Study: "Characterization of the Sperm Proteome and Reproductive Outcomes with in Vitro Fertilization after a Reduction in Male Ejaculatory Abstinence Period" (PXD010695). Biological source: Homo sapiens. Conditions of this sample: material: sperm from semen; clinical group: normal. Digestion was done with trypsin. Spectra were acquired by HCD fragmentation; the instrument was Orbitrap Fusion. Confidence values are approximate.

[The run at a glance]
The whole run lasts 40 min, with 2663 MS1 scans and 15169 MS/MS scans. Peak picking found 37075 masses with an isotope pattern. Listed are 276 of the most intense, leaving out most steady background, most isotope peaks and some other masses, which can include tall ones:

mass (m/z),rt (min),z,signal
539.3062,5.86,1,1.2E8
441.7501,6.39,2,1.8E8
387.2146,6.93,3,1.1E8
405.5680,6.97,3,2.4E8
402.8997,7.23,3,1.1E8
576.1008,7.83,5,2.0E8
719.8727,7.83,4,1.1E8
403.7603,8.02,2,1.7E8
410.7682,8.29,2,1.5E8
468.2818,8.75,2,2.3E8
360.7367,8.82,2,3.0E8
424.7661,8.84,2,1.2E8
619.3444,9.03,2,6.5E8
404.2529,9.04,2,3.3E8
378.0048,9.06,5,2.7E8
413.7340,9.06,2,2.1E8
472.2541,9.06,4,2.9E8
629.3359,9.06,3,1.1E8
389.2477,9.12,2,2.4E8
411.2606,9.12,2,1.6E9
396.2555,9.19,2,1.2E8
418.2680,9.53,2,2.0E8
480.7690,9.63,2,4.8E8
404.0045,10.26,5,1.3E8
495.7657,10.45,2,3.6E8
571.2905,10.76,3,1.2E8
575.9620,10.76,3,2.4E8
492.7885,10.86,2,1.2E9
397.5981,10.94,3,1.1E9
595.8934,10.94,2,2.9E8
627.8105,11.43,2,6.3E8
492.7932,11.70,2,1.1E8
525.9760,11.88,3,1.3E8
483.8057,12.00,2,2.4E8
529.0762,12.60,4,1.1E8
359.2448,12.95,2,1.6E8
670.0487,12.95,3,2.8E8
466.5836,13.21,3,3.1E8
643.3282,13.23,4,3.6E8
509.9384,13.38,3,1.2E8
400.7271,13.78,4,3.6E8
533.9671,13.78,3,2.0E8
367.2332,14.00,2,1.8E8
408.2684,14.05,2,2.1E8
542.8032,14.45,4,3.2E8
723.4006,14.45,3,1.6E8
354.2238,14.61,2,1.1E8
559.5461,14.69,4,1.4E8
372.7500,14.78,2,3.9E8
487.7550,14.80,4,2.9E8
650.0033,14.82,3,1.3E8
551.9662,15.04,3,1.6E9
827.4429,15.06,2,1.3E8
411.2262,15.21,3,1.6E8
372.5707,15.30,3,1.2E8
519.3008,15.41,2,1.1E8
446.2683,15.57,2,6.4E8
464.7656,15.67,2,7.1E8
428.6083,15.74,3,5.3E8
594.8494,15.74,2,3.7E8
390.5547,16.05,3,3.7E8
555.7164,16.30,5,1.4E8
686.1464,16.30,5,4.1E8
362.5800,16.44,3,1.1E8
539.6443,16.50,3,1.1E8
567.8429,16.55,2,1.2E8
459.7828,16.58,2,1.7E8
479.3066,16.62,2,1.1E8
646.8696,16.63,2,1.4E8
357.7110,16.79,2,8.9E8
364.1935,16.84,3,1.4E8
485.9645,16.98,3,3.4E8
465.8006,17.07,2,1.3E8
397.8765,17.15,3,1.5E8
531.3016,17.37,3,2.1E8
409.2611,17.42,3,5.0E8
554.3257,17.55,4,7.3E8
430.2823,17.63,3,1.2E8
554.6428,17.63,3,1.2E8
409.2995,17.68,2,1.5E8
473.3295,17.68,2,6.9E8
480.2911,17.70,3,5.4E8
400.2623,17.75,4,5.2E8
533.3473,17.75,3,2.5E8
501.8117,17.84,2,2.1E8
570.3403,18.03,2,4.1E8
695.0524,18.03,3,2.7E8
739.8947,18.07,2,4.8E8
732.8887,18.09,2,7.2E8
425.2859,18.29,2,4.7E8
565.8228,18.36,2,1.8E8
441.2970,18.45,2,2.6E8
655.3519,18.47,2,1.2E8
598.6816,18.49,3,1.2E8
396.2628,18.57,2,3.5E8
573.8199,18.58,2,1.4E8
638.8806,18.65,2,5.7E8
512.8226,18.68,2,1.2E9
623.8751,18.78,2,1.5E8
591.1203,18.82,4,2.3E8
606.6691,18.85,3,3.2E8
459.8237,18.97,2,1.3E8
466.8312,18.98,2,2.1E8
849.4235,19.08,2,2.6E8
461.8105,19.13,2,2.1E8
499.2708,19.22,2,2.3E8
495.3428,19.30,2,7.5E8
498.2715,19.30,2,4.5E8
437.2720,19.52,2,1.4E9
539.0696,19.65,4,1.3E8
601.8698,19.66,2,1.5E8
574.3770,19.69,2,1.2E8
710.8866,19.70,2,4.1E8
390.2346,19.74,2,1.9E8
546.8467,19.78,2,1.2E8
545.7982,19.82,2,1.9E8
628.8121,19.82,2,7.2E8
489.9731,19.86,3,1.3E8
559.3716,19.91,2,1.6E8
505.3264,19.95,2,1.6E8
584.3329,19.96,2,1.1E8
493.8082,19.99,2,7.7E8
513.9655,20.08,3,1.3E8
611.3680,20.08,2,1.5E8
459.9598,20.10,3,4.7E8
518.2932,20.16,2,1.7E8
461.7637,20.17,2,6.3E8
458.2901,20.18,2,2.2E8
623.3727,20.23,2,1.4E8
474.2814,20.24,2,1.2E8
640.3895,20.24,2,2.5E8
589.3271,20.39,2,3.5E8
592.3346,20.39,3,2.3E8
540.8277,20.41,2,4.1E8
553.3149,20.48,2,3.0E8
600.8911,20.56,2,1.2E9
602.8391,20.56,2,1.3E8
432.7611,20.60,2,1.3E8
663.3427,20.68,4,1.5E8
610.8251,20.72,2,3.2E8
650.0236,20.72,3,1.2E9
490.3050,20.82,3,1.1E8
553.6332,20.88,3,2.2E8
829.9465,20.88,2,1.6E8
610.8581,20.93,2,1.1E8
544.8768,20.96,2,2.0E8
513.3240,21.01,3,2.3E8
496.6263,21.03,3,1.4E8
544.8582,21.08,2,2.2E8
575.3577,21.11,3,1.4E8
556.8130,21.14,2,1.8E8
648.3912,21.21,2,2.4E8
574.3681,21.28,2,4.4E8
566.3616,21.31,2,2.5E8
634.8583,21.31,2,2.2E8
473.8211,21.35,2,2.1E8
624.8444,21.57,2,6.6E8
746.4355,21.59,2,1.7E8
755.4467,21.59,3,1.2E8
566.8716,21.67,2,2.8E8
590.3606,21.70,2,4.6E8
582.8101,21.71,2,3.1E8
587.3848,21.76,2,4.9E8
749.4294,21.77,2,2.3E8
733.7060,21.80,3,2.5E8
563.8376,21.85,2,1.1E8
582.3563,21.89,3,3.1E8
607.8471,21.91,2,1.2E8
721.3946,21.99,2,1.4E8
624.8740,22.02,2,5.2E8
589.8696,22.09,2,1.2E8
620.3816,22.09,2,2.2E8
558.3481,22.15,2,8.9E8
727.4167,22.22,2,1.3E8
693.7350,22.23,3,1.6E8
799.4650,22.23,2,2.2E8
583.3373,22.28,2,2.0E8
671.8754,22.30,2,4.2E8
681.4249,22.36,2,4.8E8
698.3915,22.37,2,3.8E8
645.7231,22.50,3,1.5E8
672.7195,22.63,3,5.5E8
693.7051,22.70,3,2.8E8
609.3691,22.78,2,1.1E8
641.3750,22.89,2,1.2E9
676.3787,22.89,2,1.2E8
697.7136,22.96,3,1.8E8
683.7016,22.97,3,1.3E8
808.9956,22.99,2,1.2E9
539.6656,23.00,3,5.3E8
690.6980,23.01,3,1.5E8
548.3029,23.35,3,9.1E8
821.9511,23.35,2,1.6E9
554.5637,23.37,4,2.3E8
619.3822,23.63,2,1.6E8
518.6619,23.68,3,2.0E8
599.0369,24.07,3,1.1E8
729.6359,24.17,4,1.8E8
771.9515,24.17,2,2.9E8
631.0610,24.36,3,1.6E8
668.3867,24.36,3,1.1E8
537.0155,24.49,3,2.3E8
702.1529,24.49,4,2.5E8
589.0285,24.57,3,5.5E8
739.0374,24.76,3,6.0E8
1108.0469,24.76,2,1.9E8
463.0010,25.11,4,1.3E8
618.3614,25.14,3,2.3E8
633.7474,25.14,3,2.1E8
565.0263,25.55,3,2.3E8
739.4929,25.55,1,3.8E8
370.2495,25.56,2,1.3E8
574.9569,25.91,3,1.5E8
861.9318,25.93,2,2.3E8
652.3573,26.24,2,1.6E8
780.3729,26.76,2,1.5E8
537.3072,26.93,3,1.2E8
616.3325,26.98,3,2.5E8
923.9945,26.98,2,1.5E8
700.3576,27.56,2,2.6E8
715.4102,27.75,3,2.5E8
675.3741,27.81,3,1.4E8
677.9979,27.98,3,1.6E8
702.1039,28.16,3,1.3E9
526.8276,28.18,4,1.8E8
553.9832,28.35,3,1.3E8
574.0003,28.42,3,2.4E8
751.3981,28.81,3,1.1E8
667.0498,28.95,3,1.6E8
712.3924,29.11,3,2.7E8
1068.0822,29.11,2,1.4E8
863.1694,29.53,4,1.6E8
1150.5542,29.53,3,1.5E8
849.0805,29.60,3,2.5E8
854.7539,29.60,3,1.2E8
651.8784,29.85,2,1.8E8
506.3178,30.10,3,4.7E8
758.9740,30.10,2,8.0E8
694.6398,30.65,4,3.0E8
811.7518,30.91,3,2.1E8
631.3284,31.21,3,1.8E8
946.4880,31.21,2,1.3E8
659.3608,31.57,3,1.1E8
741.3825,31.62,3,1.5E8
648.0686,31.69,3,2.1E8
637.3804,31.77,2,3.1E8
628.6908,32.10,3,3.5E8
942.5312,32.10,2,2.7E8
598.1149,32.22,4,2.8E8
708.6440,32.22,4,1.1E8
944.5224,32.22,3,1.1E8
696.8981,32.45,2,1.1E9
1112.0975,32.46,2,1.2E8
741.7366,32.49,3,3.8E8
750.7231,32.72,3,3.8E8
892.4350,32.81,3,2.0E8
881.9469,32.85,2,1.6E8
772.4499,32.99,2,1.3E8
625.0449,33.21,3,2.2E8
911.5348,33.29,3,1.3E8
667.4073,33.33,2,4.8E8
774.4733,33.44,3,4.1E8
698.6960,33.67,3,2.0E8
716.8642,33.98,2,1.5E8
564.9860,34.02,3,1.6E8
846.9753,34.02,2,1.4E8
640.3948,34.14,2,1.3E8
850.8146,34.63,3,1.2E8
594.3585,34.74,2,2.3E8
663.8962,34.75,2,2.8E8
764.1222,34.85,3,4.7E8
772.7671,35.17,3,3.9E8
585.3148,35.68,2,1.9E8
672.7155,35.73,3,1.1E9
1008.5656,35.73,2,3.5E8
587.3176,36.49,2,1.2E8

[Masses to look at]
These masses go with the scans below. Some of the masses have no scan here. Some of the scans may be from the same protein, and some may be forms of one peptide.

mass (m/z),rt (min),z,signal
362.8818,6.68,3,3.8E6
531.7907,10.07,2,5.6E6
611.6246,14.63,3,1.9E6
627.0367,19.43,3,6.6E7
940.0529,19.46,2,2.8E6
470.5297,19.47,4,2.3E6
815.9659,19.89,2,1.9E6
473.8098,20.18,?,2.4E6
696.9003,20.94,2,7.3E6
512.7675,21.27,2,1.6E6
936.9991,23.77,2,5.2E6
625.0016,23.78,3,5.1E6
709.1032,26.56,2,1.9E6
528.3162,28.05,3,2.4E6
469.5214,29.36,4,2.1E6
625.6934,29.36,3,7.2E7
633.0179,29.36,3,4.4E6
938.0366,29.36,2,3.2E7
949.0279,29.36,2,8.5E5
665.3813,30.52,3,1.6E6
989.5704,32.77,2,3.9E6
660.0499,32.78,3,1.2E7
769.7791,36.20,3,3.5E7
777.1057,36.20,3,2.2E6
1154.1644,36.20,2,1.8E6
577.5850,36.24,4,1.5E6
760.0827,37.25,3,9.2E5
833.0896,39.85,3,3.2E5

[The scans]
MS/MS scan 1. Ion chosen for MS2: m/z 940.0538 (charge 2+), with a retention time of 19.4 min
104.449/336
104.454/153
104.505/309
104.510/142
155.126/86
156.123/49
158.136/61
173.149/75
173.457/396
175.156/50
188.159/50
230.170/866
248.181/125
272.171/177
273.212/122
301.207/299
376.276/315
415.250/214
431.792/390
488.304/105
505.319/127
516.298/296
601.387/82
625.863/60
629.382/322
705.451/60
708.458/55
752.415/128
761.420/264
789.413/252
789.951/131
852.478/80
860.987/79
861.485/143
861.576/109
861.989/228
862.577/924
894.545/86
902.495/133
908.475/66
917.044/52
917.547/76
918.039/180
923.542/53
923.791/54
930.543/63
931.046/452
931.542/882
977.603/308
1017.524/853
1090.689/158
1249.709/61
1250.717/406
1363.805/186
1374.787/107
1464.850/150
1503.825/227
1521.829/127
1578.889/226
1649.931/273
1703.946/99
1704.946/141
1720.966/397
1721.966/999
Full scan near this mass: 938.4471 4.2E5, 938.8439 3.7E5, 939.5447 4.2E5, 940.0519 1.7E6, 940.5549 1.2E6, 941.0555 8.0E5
Hits:
1. [+229.1629]-ANTLC[+57.0215]IDK[+229.1629]EK[+229.1629], probability 99%
Peak annotations: 230.170: whole tag, 273.212: a1, 301.207: b1, 376.276: y1, 415.250: b2, 488.304: a3, 505.319: y2, 516.298: b3, 601.387: a4, 625.863: y6++, 629.382: b4, 752.415: b9++, 761.420: a5, 789.413: b5, 789.951: y9++, 862.577: y3, 902.495: b6, 931.046: precursor-H2O++, 931.542: precursor-NH3++, 977.603: y4, 1017.524: b7, 1090.689: y5, 1250.717: y6, 1363.805: y7, 1374.787: b8, 1464.850: y8, 1503.825: b9, 1578.889: y9

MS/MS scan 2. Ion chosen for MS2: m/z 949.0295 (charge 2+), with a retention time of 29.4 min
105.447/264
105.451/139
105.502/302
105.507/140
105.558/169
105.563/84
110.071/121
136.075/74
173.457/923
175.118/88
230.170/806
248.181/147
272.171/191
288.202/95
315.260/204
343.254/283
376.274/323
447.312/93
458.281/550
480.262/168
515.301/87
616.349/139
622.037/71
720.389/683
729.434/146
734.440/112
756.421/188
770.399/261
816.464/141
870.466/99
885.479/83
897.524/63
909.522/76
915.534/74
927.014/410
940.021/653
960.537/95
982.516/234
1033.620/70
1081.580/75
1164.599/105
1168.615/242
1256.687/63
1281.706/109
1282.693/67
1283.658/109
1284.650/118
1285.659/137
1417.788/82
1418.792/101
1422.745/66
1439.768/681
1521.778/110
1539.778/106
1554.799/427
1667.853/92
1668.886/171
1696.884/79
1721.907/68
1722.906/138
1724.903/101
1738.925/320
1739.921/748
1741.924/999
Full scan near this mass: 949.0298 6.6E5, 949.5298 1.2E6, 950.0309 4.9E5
Hits:
1. [+229.1629]-IDGTISVPETWAK[+229.1629] and a sodium ion in place of a proton (+21.982 Da), position not fixed by the fragments, probability 90%
Peak annotations: 230.170: whole tag, 315.260: a1, 343.254: b1, 376.274: y1, 447.312: y2, 458.281: b2, 515.301: b3, 616.349: b4, 720.389: y11++, 729.434: b5, 734.440: y4, 816.464: b6, 897.524: b7-H2O, 915.534: b7, 940.021: precursor-H2O++, 982.516: y6, 1081.580: y7, 1168.615: y8, 1281.706: y9, 1422.745: y11-NH3, 1439.768: y11, 1521.778: b12, 1554.799: y12

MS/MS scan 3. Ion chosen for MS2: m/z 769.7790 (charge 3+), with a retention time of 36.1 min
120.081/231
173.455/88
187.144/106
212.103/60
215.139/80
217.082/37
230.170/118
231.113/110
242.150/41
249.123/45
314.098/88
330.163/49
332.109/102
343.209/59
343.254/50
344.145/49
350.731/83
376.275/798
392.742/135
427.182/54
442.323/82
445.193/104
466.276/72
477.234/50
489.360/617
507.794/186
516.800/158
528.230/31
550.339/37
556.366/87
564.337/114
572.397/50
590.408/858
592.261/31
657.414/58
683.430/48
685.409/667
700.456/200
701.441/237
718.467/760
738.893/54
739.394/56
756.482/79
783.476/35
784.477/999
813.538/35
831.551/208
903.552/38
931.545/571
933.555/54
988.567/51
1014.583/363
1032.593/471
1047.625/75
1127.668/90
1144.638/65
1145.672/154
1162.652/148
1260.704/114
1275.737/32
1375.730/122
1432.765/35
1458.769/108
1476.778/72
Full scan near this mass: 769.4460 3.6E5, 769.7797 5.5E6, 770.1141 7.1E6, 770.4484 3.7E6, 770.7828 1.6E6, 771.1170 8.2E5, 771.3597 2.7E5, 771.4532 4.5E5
Hits:
1. [+229.1629]-LVNEVFTIDDTLQTLK[+229.1629], probability 99%
Peak annotations: 120.081: imm. F, 187.144: TI-CO internal, 215.139: TI internal, 217.082: DT internal, 230.170: whole tag, 231.113: FT-H2O internal, 242.150: LQ internal, 249.123: FT internal, 314.098: DDT-H2O internal, 330.163: TID internal, 332.109: DDT internal, 343.254: b1, 344.145: IDD internal, 350.731: y4-H2O++, 376.275: y1, 442.323: b2, 445.193: TIDD internal, 477.234: EVFT internal, 489.360: y2, 556.366: b3, 572.397: y3-H2O, 590.408: y3, 657.414: a4, 685.409: b4, 700.456: y4-H2O, 701.441: y4-NH3, 718.467: y4, 756.482: a5, 784.477: b5, 813.538: y5-H2O, 831.551: y5, 903.552: a6, 931.545: b6, 1014.583: b7-H2O, 1032.593: b7, 1047.625: y7, 1127.668: b8-H2O, 1144.638: y8-H2O, 1145.672: b8, 1162.652: y8, 1260.704: b9, 1275.737: y9, 1375.730: b10, 1458.769: b11-H2O, 1476.778: b11

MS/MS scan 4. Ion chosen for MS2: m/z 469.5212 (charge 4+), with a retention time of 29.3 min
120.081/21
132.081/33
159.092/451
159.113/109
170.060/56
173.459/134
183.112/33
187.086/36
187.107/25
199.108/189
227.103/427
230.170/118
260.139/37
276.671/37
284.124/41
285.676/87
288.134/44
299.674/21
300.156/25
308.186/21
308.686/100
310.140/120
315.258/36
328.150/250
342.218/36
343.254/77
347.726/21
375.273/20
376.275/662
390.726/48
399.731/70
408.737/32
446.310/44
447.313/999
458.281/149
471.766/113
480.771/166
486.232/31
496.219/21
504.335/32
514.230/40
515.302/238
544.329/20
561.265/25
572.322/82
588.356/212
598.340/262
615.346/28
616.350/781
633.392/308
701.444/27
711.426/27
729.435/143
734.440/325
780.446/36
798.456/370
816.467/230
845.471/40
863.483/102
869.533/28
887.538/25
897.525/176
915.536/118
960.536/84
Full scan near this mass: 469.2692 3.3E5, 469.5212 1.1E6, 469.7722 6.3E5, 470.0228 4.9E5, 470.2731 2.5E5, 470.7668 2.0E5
Against scan 2, the neutral mass is about 21.99 Da lighter. Shared peaks include that scan's b3, b4, b5, b6, b7, y1, y2 and y4. Moved by the same mass: that scan's y6 to 960.536.
Hits:
1. [+229.1629]-IDGTISVPETWAK[+229.1629], probability 99%
Peak annotations: 159.092: imm. W, 159.113: SV-CO internal, 187.107: SV internal, 199.108: PE-CO internal, 227.103: PE internal, 230.170: whole tag, 260.139: TW-CO internal, 288.134: TW internal, 308.686: y3-NH3++, 310.140: PET-H2O internal, 315.258: a1, 328.150: PET internal, 343.254: b1, 376.275: y1, 447.313: y2, 458.281: b2, 471.766: y6-H2O++, 480.771: y6++, 514.230: PETW internal, 515.302: b3, 588.356: a4, 598.340: b4-H2O, 616.350: b4, 633.392: y3, 701.444: a5, 711.426: b5-H2O, 729.435: b5, 734.440: y4, 798.456: b6-H2O, 816.467: b6, 845.471: y5-H2O, 863.483: y5, 887.538: a7, 897.525: b7-H2O, 915.536: b7, 960.536: y6

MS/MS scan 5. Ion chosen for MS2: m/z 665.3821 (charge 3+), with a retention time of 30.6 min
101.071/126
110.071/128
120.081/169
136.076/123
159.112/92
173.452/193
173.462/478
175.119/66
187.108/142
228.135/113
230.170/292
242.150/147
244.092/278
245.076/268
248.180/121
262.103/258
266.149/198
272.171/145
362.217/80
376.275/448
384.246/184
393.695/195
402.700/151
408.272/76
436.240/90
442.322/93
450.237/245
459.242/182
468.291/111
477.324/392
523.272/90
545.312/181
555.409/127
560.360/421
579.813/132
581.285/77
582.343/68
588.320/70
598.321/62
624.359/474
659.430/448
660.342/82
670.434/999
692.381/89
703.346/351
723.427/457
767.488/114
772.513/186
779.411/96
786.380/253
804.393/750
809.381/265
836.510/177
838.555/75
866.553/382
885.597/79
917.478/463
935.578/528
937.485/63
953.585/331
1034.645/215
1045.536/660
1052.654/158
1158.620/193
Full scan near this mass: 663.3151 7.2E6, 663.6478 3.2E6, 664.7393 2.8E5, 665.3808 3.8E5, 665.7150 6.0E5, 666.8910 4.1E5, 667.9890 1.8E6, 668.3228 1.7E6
Hits:
1. [+229.1629]-ETQDTLQLLVM[+15.9949]TK[+229.1629], probability 99%
Peak annotations: 101.071: imm. Q, 230.170: whole tag, 362.217: y4++, 376.275: y1, 477.324: y2, 560.360: y3-CH4SO, 588.320: b3, 624.359: y3, 659.430: y4-CH4SO, 703.346: b4, 723.427: y4, 772.513: y5-CH4SO, 786.380: b5-H2O, 804.393: b5, 836.510: y5, 885.597: y6-CH4SO, 917.478: b6, 1045.536: b7, 1158.620: b8

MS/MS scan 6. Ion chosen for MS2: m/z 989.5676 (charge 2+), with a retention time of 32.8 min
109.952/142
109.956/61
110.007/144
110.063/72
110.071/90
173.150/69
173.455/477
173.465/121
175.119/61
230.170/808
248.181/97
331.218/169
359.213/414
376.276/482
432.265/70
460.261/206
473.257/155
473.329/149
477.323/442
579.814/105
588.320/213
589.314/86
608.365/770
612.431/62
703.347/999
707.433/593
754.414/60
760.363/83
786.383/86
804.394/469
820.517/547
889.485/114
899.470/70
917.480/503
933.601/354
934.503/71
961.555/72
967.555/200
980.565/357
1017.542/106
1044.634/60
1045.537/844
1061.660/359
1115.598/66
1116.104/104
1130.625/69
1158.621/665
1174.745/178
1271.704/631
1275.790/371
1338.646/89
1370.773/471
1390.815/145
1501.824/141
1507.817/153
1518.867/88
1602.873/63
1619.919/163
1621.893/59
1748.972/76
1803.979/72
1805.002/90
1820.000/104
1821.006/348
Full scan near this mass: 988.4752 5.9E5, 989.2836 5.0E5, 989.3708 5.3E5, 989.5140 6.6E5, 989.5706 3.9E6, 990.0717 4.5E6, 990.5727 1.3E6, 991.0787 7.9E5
Compared with scan 5, the neutral mass is about 16.00 Da lighter. The peaks in common include that scan's b3, b4, b5, b6, b7, b8, y1 and y2. Shifted by that mass: that scan's y3 to 608.365, y4 to 707.433, y5 to 820.517.
Hits:
1. [+229.1629]-ETQDTLQLLVMTK[+229.1629], probability 99%
Peak annotations: 230.170: whole tag, 331.218: a1, 359.213: b1, 376.276: y1, 432.265: a2, 460.261: b2, 477.323: y2, 588.320: b3, 608.365: y3, 703.347: b4, 707.433: y4, 786.383: b5-H2O, 804.394: b5, 820.517: y5, 889.485: a6, 899.470: b6-H2O, 917.480: b6, 933.601: y6, 980.565: precursor-H2O++, 1017.542: a7, 1044.634: y7-NH3, 1045.537: b7, 1061.660: y7, 1130.625: a8, 1158.621: b8, 1174.745: y8, 1271.704: b9, 1275.790: y9, 1370.773: b10, 1390.815: y10, 1501.824: b11, 1518.867: y11, 1602.873: b12, 1619.919: y12

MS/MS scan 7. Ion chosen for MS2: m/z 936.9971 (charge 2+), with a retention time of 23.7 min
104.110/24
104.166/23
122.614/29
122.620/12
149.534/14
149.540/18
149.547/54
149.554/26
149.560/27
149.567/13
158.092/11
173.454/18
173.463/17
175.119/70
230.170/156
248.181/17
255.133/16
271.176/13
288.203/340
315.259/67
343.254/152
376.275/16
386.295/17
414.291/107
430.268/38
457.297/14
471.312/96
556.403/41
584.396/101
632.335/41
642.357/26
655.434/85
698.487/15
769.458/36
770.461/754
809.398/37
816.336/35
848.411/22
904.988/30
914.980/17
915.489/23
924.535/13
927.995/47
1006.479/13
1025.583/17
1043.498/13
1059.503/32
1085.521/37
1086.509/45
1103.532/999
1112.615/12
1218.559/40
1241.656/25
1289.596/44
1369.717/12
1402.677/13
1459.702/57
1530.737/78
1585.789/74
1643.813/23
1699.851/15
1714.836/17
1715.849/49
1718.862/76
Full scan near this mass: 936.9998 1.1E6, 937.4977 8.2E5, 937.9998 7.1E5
Hits:
1. [+229.1629]-LAGLADPGTSEQTDLR, probability 99%
Peak annotations: 158.092: y1-NH3, 175.119: y1, 230.170: whole tag, 271.176: y2-NH3, 288.203: y2, 315.259: a1, 343.254: b1, 386.295: a2, 414.291: b2, 471.312: b3, 556.403: a4, 584.396: b4, 632.335: y5, 655.434: b5, 770.461: b6, 848.411: y7, 924.535: b8, 927.995: precursor-H2O++, 1006.479: y9, 1025.583: b9, 1085.521: y10-H2O, 1086.509: y10-NH3, 1103.532: y10, 1112.615: b10, 1218.559: y11, 1241.656: b11, 1289.596: y12, 1369.717: b12, 1402.677: y13, 1459.702: y14, 1530.737: y15, 1585.789: b14

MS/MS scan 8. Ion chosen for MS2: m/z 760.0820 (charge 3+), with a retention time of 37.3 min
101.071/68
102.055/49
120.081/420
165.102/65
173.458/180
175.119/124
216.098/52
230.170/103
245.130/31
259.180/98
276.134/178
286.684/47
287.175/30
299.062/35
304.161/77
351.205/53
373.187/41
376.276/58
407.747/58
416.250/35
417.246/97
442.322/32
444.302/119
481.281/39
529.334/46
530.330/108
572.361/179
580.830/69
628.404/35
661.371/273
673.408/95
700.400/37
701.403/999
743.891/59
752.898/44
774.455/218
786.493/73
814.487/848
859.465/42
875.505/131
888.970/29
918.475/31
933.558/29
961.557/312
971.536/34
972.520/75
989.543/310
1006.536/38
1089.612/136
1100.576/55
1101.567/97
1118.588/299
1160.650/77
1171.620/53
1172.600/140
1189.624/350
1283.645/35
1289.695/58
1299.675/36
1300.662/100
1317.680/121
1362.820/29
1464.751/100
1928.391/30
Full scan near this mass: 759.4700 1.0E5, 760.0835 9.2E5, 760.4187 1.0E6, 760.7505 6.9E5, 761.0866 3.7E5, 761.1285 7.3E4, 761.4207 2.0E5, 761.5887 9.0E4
Hits:
1. [+229.1629]-TLQEIFQAENTIMLLER, probability 99%
Peak annotations: 101.071: imm. Q, 102.055: imm. E, 120.081: imm. F, 175.119: y1, 216.098: NT internal, 230.170: whole tag, 245.130: IM internal, 276.134: FQ internal, 304.161: y2, 417.246: y3, 444.302: b2, 530.330: y4, 572.361: b3, 661.371: y5, 673.408: a4, 701.403: b4, 774.455: y6, 786.493: a5, 814.487: b5, 875.505: y7, 933.558: a6, 961.557: b6, 971.536: y8-H2O, 972.520: y8-NH3, 989.543: y8, 1089.612: b7, 1100.576: y9-H2O, 1101.567: y9-NH3, 1118.588: y9, 1160.650: b8, 1171.620: y10-H2O, 1172.600: y10-NH3, 1189.624: y10, 1289.695: b9, 1299.675: y11-H2O, 1300.662: y11-NH3, 1317.680: y11, 1464.751: y12

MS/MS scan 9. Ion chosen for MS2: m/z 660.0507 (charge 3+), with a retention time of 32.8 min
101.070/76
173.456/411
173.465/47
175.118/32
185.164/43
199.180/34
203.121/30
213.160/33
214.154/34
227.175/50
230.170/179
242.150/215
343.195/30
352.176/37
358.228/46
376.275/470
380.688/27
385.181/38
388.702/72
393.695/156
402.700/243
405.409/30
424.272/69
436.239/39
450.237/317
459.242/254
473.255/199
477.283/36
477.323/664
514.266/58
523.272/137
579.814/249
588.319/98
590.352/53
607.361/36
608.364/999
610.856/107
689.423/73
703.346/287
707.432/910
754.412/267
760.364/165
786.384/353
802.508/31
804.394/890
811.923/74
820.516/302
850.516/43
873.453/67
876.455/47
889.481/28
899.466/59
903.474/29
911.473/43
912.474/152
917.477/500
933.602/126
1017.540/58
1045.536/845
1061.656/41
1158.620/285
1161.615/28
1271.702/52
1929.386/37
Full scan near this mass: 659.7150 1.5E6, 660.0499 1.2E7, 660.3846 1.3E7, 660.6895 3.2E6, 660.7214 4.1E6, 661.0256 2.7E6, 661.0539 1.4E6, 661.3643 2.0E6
The same neutral mass as scan 6, at another charge and at about the same time. Shared peaks include scan 6's b9, y1, y2, y3, y4, y5, y6 and y7.
Hits:
1. [+229.1629]-ETQDTLQLLVMTK[+229.1629], probability 99%
Peak annotations: 101.070: imm. Q, 185.164: LV-CO internal, 199.180: LL-CO internal, 213.160: LV internal, 214.154: LQ-CO internal, 227.175: LL internal, 230.170: whole tag, 242.150: LQ internal, 343.195: TLQ internal, 376.275: y1, 477.323: y2, 588.319: b3, 590.352: y3-H2O, 608.364: y3, 689.423: y4-H2O, 703.346: b4, 707.432: y4, 786.384: b5-H2O, 802.508: y5-H2O, 804.394: b5, 820.516: y5, 889.481: a6, 899.466: b6-H2O, 917.477: b6, 933.602: y6, 1017.540: a7, 1045.536: b7, 1061.656: y7, 1158.620: b8, 1271.702: b9

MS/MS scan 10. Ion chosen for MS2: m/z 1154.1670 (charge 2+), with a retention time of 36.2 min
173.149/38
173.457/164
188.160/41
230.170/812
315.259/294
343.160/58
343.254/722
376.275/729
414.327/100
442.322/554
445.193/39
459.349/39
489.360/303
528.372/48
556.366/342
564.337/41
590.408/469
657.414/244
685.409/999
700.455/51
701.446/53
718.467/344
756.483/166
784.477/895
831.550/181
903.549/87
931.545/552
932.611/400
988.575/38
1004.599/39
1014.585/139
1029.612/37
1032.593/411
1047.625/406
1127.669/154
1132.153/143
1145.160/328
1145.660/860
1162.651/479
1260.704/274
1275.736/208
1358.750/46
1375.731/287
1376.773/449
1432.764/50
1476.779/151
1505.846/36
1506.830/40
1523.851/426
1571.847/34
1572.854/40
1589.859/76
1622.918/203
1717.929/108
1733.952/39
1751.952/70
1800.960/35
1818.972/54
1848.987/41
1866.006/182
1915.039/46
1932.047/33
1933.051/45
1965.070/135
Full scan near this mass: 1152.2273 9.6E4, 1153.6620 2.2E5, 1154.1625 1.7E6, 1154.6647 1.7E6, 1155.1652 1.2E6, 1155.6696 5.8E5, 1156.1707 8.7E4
Same neutral mass as scan 3, at another charge and at about the same time. Shared peaks include that scan's y1, y2, y3, y4, y5, y7, y8 and y9.
Hits:
1. [+229.1629]-LVNEVFTIDDTLQTLK[+229.1629], probability 99%
Peak annotations: 230.170: whole tag, 315.259: a1, 343.160: VNE internal, 343.254: b1, 376.275: y1, 414.327: a2, 442.322: b2, 445.193: TIDD internal, 489.360: y2, 528.372: a3, 556.366: b3, 590.408: y3, 657.414: a4, 685.409: b4, 700.455: y4-H2O, 701.446: y4-NH3, 718.467: y4, 756.483: a5, 784.477: b5, 831.550: y5, 903.549: a6, 931.545: b6, 1004.599: a7, 1014.585: b7-H2O, 1029.612: y7-H2O, 1032.593: b7, 1047.625: y7, 1127.669: b8-H2O, 1145.160: precursor-H2O++, 1145.660: precursor-H2O++ isotope, 1162.651: y8, 1260.704: b9, 1275.736: y9, 1375.731: b10, 1376.773: y10, 1476.779: b11, 1505.846: y11-H2O, 1506.830: y11-NH3, 1523.851: y11, 1571.847: b12-H2O, 1572.854: b12-H2O isotope, 1589.859: b12, 1622.918: y12, 1717.929: b13, 1733.952: y13-H2O, 1751.952: y13, 1800.960: b14-H2O, 1818.972: b14, 1848.987: y14-NH3, 1866.006: y14, 1915.039: b15-NH3, 1932.047: b15, 1933.051: b15 isotope, 1965.070: y15

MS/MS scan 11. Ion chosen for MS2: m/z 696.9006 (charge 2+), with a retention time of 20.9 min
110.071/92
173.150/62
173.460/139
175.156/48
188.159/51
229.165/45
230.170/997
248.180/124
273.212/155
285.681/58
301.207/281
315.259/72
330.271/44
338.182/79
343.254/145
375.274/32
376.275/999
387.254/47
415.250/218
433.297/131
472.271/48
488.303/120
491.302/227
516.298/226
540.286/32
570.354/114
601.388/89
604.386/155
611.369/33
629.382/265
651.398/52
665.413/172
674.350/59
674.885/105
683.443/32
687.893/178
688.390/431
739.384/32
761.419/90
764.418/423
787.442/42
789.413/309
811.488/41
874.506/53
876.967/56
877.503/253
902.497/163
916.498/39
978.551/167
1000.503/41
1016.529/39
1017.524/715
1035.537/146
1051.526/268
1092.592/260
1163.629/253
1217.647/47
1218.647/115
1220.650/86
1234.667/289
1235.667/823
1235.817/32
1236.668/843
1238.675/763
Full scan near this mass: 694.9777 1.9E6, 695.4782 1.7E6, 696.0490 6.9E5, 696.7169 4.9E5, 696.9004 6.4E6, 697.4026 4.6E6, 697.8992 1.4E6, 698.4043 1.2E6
Relative to scan 1, the neutral mass is about 486.31 Da lighter. Recurring here: scan 1's b1, b2, b3, b4, b5, b6, b7 and y1. Shifted by that mass: that scan's y4 to 491.302 (y2 here), y5 to 604.386 (y3 here), y6 to 764.418 (y4 here), y7 to 877.503 (y5 here), y8 to 978.551 (y6 here).
Hits:
1. [+229.1629]-ANTLC[+57.0215]IDK[+229.1629], probability 99%
Peak annotations: 230.170: whole tag, 273.212: a1, 301.207: b1, 376.275: y1, 387.254: a2, 415.250: b2, 488.303: a3, 491.302: y2, 516.298: b3, 601.388: a4, 604.386: y3, 611.369: b4-H2O, 629.382: b4, 687.893: precursor-H2O++, 688.390: precursor-NH3++, 761.419: a5, 764.418: y4, 789.413: b5, 874.506: a6, 877.503: y5, 902.497: b6, 978.551: y6, 1000.503: b7-NH3, 1017.524: b7, 1092.592: y7

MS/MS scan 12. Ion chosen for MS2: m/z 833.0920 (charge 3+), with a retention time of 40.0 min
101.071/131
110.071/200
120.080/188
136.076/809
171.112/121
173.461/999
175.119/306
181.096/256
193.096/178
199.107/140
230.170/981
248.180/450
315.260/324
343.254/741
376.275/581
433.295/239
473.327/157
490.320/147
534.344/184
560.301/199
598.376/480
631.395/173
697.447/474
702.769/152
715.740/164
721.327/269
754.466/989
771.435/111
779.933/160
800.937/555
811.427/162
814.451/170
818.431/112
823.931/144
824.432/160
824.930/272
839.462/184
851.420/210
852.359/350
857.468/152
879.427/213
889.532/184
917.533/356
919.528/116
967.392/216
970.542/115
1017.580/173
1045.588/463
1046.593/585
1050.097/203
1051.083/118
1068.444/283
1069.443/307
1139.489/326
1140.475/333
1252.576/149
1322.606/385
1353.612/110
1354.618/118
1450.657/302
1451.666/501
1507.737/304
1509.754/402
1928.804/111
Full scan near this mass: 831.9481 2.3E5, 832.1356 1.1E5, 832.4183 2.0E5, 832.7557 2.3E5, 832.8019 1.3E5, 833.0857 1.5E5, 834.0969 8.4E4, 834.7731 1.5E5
Hits: unassigned
Seems to contain ions of: [+229.1629]-IPSAVGYQPTLATDMGTMQER, charge 3, m/z 832.43; its peaks: 175.119: y1, 598.376: b4, 697.447: b5, 721.327: y6, 754.466: b6, 917.533: b7, 967.392: y8, 1045.588: b8, 1068.444: y9, 1139.489: y10, 1353.612: y12, 1450.657: y13

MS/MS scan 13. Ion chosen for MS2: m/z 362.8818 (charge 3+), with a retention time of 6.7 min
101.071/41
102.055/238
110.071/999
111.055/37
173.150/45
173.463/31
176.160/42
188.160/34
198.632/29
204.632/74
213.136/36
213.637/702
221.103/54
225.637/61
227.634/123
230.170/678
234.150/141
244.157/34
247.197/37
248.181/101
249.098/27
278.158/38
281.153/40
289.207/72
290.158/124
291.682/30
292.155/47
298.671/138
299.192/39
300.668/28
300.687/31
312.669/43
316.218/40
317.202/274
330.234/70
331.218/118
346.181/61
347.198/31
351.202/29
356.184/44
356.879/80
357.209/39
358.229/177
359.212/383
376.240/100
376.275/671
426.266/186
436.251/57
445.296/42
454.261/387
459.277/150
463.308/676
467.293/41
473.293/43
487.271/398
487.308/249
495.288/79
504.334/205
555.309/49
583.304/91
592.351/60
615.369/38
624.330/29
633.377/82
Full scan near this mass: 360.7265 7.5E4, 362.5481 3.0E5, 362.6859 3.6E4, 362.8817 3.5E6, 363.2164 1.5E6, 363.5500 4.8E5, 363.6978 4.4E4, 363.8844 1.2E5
Hits:
1. [+42.0106]-NALLEQK[+229.1629], probability 80%
Peak annotations: 101.071: imm. Q, 102.055: imm. E, 230.170: whole tag, 244.157: y2-NH3++, 356.879: precursor-H2O+++, 357.209: precursor-NH3+++, 376.275: y1, 436.251: b4-H2O, 454.261: b4, 487.308: y2-NH3, 504.334: y2, 583.304: b5, 615.369: y3-H2O, 633.377: y3

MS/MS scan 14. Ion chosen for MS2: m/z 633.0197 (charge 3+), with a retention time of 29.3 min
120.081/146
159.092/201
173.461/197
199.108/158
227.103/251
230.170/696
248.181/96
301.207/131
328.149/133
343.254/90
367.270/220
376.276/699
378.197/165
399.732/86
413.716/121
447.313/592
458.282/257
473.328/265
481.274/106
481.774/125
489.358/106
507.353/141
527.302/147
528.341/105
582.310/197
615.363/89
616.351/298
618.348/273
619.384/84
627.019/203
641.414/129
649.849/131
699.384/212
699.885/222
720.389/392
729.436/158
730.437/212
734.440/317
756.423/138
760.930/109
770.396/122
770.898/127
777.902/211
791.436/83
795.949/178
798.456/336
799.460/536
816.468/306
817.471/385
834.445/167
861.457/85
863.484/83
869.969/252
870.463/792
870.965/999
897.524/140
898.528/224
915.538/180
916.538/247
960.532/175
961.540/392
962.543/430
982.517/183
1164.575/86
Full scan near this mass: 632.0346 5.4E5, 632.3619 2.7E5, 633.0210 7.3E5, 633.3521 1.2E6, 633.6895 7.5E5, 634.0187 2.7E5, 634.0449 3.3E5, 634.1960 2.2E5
The same neutral mass as scan 2, in a different charge state and at about the same time. Shared peaks include scan 2's b5, b6, b7, y1, y2, y4, y6 and y11++.
Hits:
1. [+229.1629]-IDGTISVPETWAK[+229.1629] plus a sodium ion in place of a proton (+21.982 Da), site not determined, probability 90%
Peak annotations: 159.092: imm. W, 230.170: whole tag, 343.254: b1, 376.276: y1, 447.313: y2, 458.282: b2, 616.351: b4, 627.019: precursor-H2O+++, 720.389: y11++, 729.436: b5, 734.440: y4, 777.902: y12++, 798.456: b6-H2O, 816.468: b6, 897.524: b7-H2O, 915.538: b7, 982.517: y6

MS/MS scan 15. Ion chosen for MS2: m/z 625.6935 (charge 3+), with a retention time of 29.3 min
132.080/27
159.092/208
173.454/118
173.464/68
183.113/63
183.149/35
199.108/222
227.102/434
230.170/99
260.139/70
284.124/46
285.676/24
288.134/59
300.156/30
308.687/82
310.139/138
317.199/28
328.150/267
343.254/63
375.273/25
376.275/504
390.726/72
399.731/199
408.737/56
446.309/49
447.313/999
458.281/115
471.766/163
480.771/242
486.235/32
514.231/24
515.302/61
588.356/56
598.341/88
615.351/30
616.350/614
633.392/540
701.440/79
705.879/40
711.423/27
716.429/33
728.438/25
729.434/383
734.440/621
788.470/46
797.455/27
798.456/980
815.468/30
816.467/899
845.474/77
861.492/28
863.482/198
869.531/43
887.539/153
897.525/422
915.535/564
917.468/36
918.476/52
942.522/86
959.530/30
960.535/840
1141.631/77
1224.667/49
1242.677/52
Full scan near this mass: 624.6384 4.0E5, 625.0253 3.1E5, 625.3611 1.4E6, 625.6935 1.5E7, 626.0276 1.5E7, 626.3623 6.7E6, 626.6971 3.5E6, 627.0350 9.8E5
The same neutral mass as scan 4, at another charge and at about the same time. Shared peaks include that scan's b7, y1, y2, y3, y4, y5, y6 and y6++.
Hits:
1. [+229.1629]-IDGTISVPETWAK[+229.1629], probability 99%
Peak annotations: 159.092: imm. W, 199.108: PE-CO internal, 227.102: PE internal, 230.170: whole tag, 260.139: TW-CO internal, 288.134: TW internal, 308.687: y3-NH3++, 310.139: PET-H2O internal, 317.199: y3++, 328.150: PET internal, 343.254: b1, 376.275: y1, 447.313: y2, 458.281: b2, 471.766: y6-H2O++, 480.771: y6++, 514.231: PETW internal, 515.302: b3, 588.356: a4, 598.341: b4-H2O, 616.350: b4, 633.392: y3, 701.440: a5, 711.423: b5-H2O, 716.429: y4-H2O, 729.434: b5, 734.440: y4, 788.470: a6, 798.456: b6-H2O, 816.467: b6, 845.474: y5-H2O, 863.482: y5, 887.539: a7, 897.525: b7-H2O, 915.535: b7, 942.522: y6-H2O, 960.535: y6, 1141.631: b9, 1224.667: b10-H2O, 1242.677: b10

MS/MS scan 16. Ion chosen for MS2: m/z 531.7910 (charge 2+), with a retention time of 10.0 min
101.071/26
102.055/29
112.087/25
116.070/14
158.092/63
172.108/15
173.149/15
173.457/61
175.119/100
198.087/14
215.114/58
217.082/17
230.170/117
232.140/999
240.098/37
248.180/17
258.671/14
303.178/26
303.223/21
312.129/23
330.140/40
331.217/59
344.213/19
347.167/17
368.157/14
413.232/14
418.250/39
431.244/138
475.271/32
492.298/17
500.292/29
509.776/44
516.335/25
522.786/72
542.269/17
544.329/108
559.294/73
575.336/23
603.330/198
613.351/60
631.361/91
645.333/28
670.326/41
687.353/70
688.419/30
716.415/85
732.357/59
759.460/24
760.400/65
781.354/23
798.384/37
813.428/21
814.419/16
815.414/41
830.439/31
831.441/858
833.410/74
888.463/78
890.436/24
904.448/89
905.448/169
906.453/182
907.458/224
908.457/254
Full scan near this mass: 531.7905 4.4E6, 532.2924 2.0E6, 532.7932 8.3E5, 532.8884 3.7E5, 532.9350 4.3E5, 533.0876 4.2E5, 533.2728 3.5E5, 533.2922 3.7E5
Hits:
1. [+229.1629]-TSGQIDGR, probability 99%
Peak annotations: 101.071: imm. Q, 112.087: imm. R-NH3, 158.092: y1-NH3, 175.119: y1, 215.114: y2-NH3, 230.170: whole tag, 232.140: y2, 303.223: a1, 330.140: y3-NH3, 331.217: b1, 347.167: y3, 418.250: b2, 475.271: b3, 522.786: precursor-H2O++, 575.336: a4, 603.330: b4, 645.333: y6, 688.419: a5, 716.415: b5, 732.357: y7, 813.428: b6-H2O, 814.419: b6-NH3, 831.441: b6, 888.463: b7

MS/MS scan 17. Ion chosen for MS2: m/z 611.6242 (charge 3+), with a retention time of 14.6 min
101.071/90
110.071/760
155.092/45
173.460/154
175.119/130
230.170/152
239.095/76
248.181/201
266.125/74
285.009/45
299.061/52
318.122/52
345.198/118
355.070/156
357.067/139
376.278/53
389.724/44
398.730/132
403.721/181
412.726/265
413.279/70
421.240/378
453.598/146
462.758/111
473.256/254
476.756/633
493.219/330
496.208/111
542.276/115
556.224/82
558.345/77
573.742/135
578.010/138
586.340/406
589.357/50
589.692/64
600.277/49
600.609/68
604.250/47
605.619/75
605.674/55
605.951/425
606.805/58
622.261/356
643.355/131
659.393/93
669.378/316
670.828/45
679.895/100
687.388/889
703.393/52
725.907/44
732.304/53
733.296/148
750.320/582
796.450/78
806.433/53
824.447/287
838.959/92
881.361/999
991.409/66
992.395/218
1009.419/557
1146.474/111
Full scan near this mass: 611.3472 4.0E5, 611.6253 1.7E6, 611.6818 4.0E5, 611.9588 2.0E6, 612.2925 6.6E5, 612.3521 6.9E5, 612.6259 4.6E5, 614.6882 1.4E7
Hits:
1. [+229.1629]-DQLTHQMQEGTC[+57.0215]R, probability 99%
Peak annotations: 101.071: imm. Q, 110.071: imm. H, 175.119: y1, 230.170: whole tag, 266.125: HQ internal, 318.122: y2-NH3, 345.198: b1, 403.721: b5-H2O++, 412.726: b5++, 473.256: b2, 476.756: b6++, 493.219: y4, 496.208: y8-H2O++, 542.276: b7++, 558.345: a3, 573.742: y9++, 586.340: b3, 604.250: y5-H2O, 605.619: precursor-H2O+++, 605.951: precursor-NH3+++, 622.261: y5, 659.393: a4, 669.378: b4-H2O, 670.828: b9++, 687.388: b4, 732.304: y6-H2O, 733.296: y6-NH3, 750.320: y6, 796.450: a5, 806.433: b5-H2O, 824.447: b5, 881.361: y7, 991.409: y8-H2O, 992.395: y8-NH3, 1009.419: y8, 1146.474: y9

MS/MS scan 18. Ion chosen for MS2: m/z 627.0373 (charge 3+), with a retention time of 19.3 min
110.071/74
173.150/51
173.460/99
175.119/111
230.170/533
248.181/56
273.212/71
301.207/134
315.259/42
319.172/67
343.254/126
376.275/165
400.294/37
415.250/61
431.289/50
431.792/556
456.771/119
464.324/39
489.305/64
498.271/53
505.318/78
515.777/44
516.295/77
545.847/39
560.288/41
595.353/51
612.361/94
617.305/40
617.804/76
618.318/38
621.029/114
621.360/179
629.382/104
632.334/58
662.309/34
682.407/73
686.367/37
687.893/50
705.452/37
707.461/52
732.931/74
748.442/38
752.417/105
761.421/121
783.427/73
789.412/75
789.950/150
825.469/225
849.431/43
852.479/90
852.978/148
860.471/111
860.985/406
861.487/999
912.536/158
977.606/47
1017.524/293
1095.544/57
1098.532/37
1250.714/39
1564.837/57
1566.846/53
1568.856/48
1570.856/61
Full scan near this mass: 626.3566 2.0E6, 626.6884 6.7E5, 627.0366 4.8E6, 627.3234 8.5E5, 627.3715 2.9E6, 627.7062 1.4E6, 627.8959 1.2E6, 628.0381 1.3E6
Same neutral mass as scan 1, at another charge and at about the same time. Shared peaks include scan 1's b5, b7, b9++, y1, y2, y4, y6 and y9++.
Hits:
1. [+229.1629]-ANTLC[+57.0215]IDK[+229.1629]EK[+229.1629], probability 99%
Peak annotations: 230.170: whole tag, 273.212: a1, 301.207: b1, 376.275: y1, 415.250: b2, 431.792: y3++, 489.305: y4++, 505.318: y2, 516.295: b3, 545.847: y5++, 612.361: b4-NH3, 621.029: precursor-H2O+++, 621.360: precursor-NH3+++, 629.382: b4, 682.407: y7++, 687.893: b8++, 732.931: y8++, 752.417: b9++, 761.421: a5, 789.412: b5, 789.950: y9++, 977.606: y4, 1017.524: b7, 1250.714: y6

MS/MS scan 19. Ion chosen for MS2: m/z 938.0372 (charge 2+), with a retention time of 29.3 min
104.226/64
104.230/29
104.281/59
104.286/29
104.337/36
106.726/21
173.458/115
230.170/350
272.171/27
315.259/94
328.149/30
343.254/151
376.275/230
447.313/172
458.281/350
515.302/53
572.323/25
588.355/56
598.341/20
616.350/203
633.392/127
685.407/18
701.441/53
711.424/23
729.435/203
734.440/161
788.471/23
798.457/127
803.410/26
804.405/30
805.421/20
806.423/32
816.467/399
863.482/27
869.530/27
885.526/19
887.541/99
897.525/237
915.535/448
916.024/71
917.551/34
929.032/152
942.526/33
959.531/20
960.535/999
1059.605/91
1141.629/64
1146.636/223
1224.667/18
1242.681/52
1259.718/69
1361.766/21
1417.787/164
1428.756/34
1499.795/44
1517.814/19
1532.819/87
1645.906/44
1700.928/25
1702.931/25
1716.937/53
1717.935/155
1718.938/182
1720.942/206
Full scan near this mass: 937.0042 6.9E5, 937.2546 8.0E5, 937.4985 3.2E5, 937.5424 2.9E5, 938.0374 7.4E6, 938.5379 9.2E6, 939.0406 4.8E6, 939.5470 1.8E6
The same neutral mass as scan 15, at another charge and at about the same time. The peaks in common include that scan's b9, b10, y1, y2, y3, y4, y5 and y6.
Hits:
1. [+229.1629]-IDGTISVPETWAK[+229.1629], probability 99%
Peak annotations: 230.170: whole tag, 315.259: a1, 328.149: PET internal, 343.254: b1, 376.275: y1, 447.313: y2, 458.281: b2, 515.302: b3, 588.355: a4, 598.341: b4-H2O, 616.350: b4, 633.392: y3, 701.441: a5, 711.424: b5-H2O, 729.435: b5, 734.440: y4, 788.471: a6, 798.457: b6-H2O, 816.467: b6, 863.482: y5, 887.541: a7, 897.525: b7-H2O, 915.535: b7, 929.032: precursor-H2O++, 942.526: y6-H2O, 960.535: y6, 1059.605: y7, 1141.629: b9, 1146.636: y8, 1224.667: b10-H2O, 1242.681: b10, 1259.718: y9, 1417.787: y11, 1428.756: b11, 1499.795: b12, 1532.819: y12

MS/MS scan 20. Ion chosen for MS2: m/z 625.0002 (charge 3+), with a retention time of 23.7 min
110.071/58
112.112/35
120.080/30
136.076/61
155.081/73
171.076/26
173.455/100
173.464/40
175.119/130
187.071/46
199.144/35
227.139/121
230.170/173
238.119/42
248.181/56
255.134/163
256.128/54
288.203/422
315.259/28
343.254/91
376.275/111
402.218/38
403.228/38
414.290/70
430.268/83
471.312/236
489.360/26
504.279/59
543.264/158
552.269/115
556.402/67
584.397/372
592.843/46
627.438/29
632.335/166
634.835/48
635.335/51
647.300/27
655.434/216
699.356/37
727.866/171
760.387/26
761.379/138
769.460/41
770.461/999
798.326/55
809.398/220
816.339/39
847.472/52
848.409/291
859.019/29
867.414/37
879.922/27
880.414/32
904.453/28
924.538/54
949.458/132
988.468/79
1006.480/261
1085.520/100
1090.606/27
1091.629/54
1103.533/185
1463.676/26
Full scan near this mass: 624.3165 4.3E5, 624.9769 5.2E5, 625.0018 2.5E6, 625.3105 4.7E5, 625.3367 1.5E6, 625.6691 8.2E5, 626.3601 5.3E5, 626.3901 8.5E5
Same neutral mass as scan 7, at another charge and at about the same time. The peaks in common include scan 7's b6, b8, y1, y2, y5, y7, y9 and y10.
Hits:
1. [+229.1629]-LAGLADPGTSEQTDLR, probability 99%
Peak annotations: 155.081: PG internal, 175.119: y1, 187.071: AD internal, 230.170: whole tag, 238.119: PGT-H2O internal, 256.128: PGT internal, 288.203: y2, 315.259: a1, 343.254: b1, 403.228: y3, 414.290: b2, 471.312: b3, 504.279: y4, 543.264: y10-H2O++, 552.269: y10++, 556.402: a4, 584.397: b4, 627.438: a5, 632.335: y5, 655.434: b5, 761.379: y6, 770.461: b6, 848.409: y7, 924.538: b8, 949.458: y8, 988.468: y9-H2O, 1006.480: y9, 1085.520: y10-H2O, 1103.533: y10

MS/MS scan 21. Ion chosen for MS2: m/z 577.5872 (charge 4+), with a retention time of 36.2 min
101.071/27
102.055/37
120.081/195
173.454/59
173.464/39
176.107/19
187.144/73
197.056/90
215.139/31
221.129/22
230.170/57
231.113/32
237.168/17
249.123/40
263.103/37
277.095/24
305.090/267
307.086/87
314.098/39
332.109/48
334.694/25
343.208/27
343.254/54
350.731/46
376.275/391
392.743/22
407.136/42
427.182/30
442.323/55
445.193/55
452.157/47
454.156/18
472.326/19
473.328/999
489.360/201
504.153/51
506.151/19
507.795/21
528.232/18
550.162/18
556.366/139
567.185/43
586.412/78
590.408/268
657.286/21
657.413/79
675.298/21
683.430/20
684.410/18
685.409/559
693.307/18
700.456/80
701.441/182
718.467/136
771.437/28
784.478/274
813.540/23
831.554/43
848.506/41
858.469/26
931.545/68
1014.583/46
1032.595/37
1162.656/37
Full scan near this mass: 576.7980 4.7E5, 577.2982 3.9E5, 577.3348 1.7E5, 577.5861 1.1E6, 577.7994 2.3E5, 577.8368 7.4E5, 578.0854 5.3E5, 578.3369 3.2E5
The same neutral mass as scan 10, at another charge and at about the same time. The peaks in common include scan 10's b6, b7, y1, y2, y3, y4, y5 and y8.
Hits:
1. [+229.1629]-LVNEVFTIDDTLQTLK[+229.1629], probability 99%
Peak annotations: 101.071: imm. Q, 102.055: imm. E, 120.081: imm. F, 187.144: TI-CO internal, 215.139: TI internal, 221.129: FT-CO internal, 230.170: whole tag, 231.113: FT-H2O internal, 249.123: FT internal, 314.098: DDT-H2O internal, 332.109: DDT internal, 343.254: b1, 350.731: y4-H2O++, 376.275: y1, 442.323: b2, 445.193: TIDD internal, 489.360: y2, 556.366: b3, 590.408: y3, 657.413: a4, 685.409: b4, 700.456: y4-H2O, 701.441: y4-NH3, 718.467: y4, 784.478: b5, 813.540: y5-H2O, 831.554: y5, 931.545: b6, 1014.583: b7-H2O, 1032.595: b7, 1162.656: y8

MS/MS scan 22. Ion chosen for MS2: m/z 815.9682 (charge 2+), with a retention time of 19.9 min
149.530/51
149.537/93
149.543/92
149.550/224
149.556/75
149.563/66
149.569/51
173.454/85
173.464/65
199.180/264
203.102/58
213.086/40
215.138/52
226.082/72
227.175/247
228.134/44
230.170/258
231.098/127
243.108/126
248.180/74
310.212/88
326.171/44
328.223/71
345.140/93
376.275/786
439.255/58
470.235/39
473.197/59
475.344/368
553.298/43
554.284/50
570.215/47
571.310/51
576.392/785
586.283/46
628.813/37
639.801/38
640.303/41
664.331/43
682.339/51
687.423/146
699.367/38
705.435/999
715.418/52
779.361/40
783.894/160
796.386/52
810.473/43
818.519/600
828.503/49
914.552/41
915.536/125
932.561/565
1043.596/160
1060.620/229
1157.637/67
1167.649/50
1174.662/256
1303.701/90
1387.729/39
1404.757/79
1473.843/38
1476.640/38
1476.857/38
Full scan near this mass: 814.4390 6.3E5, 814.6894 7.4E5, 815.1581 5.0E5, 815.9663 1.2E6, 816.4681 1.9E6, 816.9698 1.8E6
Hits:
1. LLTENQNLETVK[+229.1629], probability 99%
Peak annotations: 199.180: a2, 203.102: TE-CO internal, 213.086: TE-H2O internal, 215.138: LT internal, 227.175: b2, 228.134: NL internal, 230.170: whole tag, 231.098: TE internal, 243.108: NQ internal, 310.212: b3-H2O, 328.223: b3, 345.140: TEN internal, 376.275: y1, 439.255: b4-H2O, 470.235: NQNL internal, 473.197: TENQ internal, 475.344: y2, 553.298: b5-H2O, 554.284: b5-NH3, 571.310: b5, 576.392: y3, 682.339: b6-NH3, 687.423: y4-H2O, 699.367: b6, 705.435: y4, 796.386: b7-NH3, 818.519: y5, 914.552: y6-H2O, 915.536: y6-NH3, 932.561: y6, 1043.596: y7-NH3, 1060.620: y7, 1157.637: y8-NH3, 1174.662: y8, 1303.701: y9, 1387.729: y10-NH3, 1404.757: y10

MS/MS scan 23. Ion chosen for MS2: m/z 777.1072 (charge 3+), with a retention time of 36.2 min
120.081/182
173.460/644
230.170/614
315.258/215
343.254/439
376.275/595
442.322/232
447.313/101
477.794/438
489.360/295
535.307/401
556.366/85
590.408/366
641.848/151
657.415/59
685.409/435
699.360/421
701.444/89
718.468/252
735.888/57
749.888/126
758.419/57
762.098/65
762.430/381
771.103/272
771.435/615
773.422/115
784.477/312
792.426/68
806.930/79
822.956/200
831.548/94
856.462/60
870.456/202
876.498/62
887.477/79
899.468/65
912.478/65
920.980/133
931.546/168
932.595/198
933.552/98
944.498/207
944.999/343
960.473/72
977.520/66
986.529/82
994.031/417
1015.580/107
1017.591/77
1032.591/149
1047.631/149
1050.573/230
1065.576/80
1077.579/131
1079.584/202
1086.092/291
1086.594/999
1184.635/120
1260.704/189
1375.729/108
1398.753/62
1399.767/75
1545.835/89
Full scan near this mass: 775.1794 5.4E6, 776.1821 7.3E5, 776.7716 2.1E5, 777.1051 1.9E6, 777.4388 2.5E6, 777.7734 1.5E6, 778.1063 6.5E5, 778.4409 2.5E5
Against scan 21, the neutral mass is about 21.98 Da heavier. The peaks in common include scan 21's b5, b6, b7, y1, y2, y3, y4 and y5. Moved by the same mass: that scan's y8 to 1184.635.
Hits:
1. [+229.1629]-LVNEVFTIDDTLQTLK[+229.1629] plus a sodium ion in place of a proton (+21.982 Da), site not determined, probability 90%
Peak annotations: 120.081: imm. F, 230.170: whole tag, 315.258: a1, 343.254: b1, 376.275: y1, 442.322: b2, 489.360: y2, 535.307: y7++, 556.366: b3, 590.408: y3, 657.415: a4, 685.409: b4, 701.444: y4-NH3, 718.468: y4, 771.103: precursor-H2O+++, 771.435: precursor-NH3+++, 773.422: y11++, 784.477: b5, 822.956: y12++, 831.548: y5, 887.477: y13++, 931.546: b6, 932.595: y6, 944.498: y14++, 944.999: y14++ isotope, 994.031: y15++, 1032.591: b7, 1184.635: y8, 1260.704: b9, 1398.753: y10, 1399.767: y10 isotope, 1545.835: y11

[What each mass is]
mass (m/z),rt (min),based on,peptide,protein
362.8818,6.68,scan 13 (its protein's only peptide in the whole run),[+42.0106]-NALLEQK[+229.1629] (uncertain),"ANKRD40, if the peptide is right (rests on one peptide)"
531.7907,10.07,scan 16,[+229.1629]-TSGQIDGR,TEX55
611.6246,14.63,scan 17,[+229.1629]-DQLTHQMQEGTC[+57.0215]R,TEKT5
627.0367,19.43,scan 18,[+229.1629]-ANTLC[+57.0215]IDK[+229.1629]EK[+229.1629],TEKT5
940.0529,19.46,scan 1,[+229.1629]-ANTLC[+57.0215]IDK[+229.1629]EK[+229.1629],TEKT5
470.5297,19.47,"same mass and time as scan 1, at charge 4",[+229.1629]-ANTLC[+57.0215]IDK[+229.1629]EK[+229.1629],TEKT5
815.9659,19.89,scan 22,LLTENQNLETVK[+229.1629],TEKT5
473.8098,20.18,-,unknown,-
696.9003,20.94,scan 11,[+229.1629]-ANTLC[+57.0215]IDK[+229.1629],TEKT5
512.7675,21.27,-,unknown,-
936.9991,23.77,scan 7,[+229.1629]-LAGLADPGTSEQTDLR,TEX55
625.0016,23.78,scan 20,[+229.1629]-LAGLADPGTSEQTDLR,TEX55
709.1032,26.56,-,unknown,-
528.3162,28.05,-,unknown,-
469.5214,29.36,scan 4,[+229.1629]-IDGTISVPETWAK[+229.1629],TEKT5
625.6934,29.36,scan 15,[+229.1629]-IDGTISVPETWAK[+229.1629],TEKT5
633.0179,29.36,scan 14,"[+229.1629]-IDGTISVPETWAK[+229.1629] plus a sodium ion in place of a proton (+21.982 Da), site not determined",TEKT5
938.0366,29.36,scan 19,[+229.1629]-IDGTISVPETWAK[+229.1629],TEKT5
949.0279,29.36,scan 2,[+229.1629]-IDGTISVPETWAK[+229.1629] + a sodium ion in place of a proton (+21.982 Da) (site open),TEKT5
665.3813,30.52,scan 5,[+229.1629]-ETQDTLQLLVM[+15.9949]TK[+229.1629],TEKT5
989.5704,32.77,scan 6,[+229.1629]-ETQDTLQLLVMTK[+229.1629],TEKT5
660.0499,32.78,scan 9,[+229.1629]-ETQDTLQLLVMTK[+229.1629],TEKT5
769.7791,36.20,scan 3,[+229.1629]-LVNEVFTIDDTLQTLK[+229.1629],TEKT5
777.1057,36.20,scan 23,"[+229.1629]-LVNEVFTIDDTLQTLK[+229.1629] plus a sodium ion in place of a proton (+21.982 Da), site not determined",TEKT5
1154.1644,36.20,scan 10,[+229.1629]-LVNEVFTIDDTLQTLK[+229.1629],TEKT5
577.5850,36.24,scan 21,[+229.1629]-LVNEVFTIDDTLQTLK[+229.1629],TEKT5
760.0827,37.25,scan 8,[+229.1629]-TLQEIFQAENTIMLLER,TEKT5
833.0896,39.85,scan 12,unknown,-

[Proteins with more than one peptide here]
- Scans 1, 2, 3, 4, 5, 6, 8, 9, 10, 11, 14, 15, 17, 18, 19, 21, 22 and 23: 8 peptides of Tektin-5 (TEKT5, Q96M29). These scans cover residues 127-139, 162-173, 285-297, 363-379, 415-430, 435-447 and 458-467 of its 485 residues.
- Scans 7, 16 and 20: 2 peptides of Testis-specific expressed protein 55 (TEX55, Q96M34). These scans cover residues 158-165 and 278-293 of its 536 residues.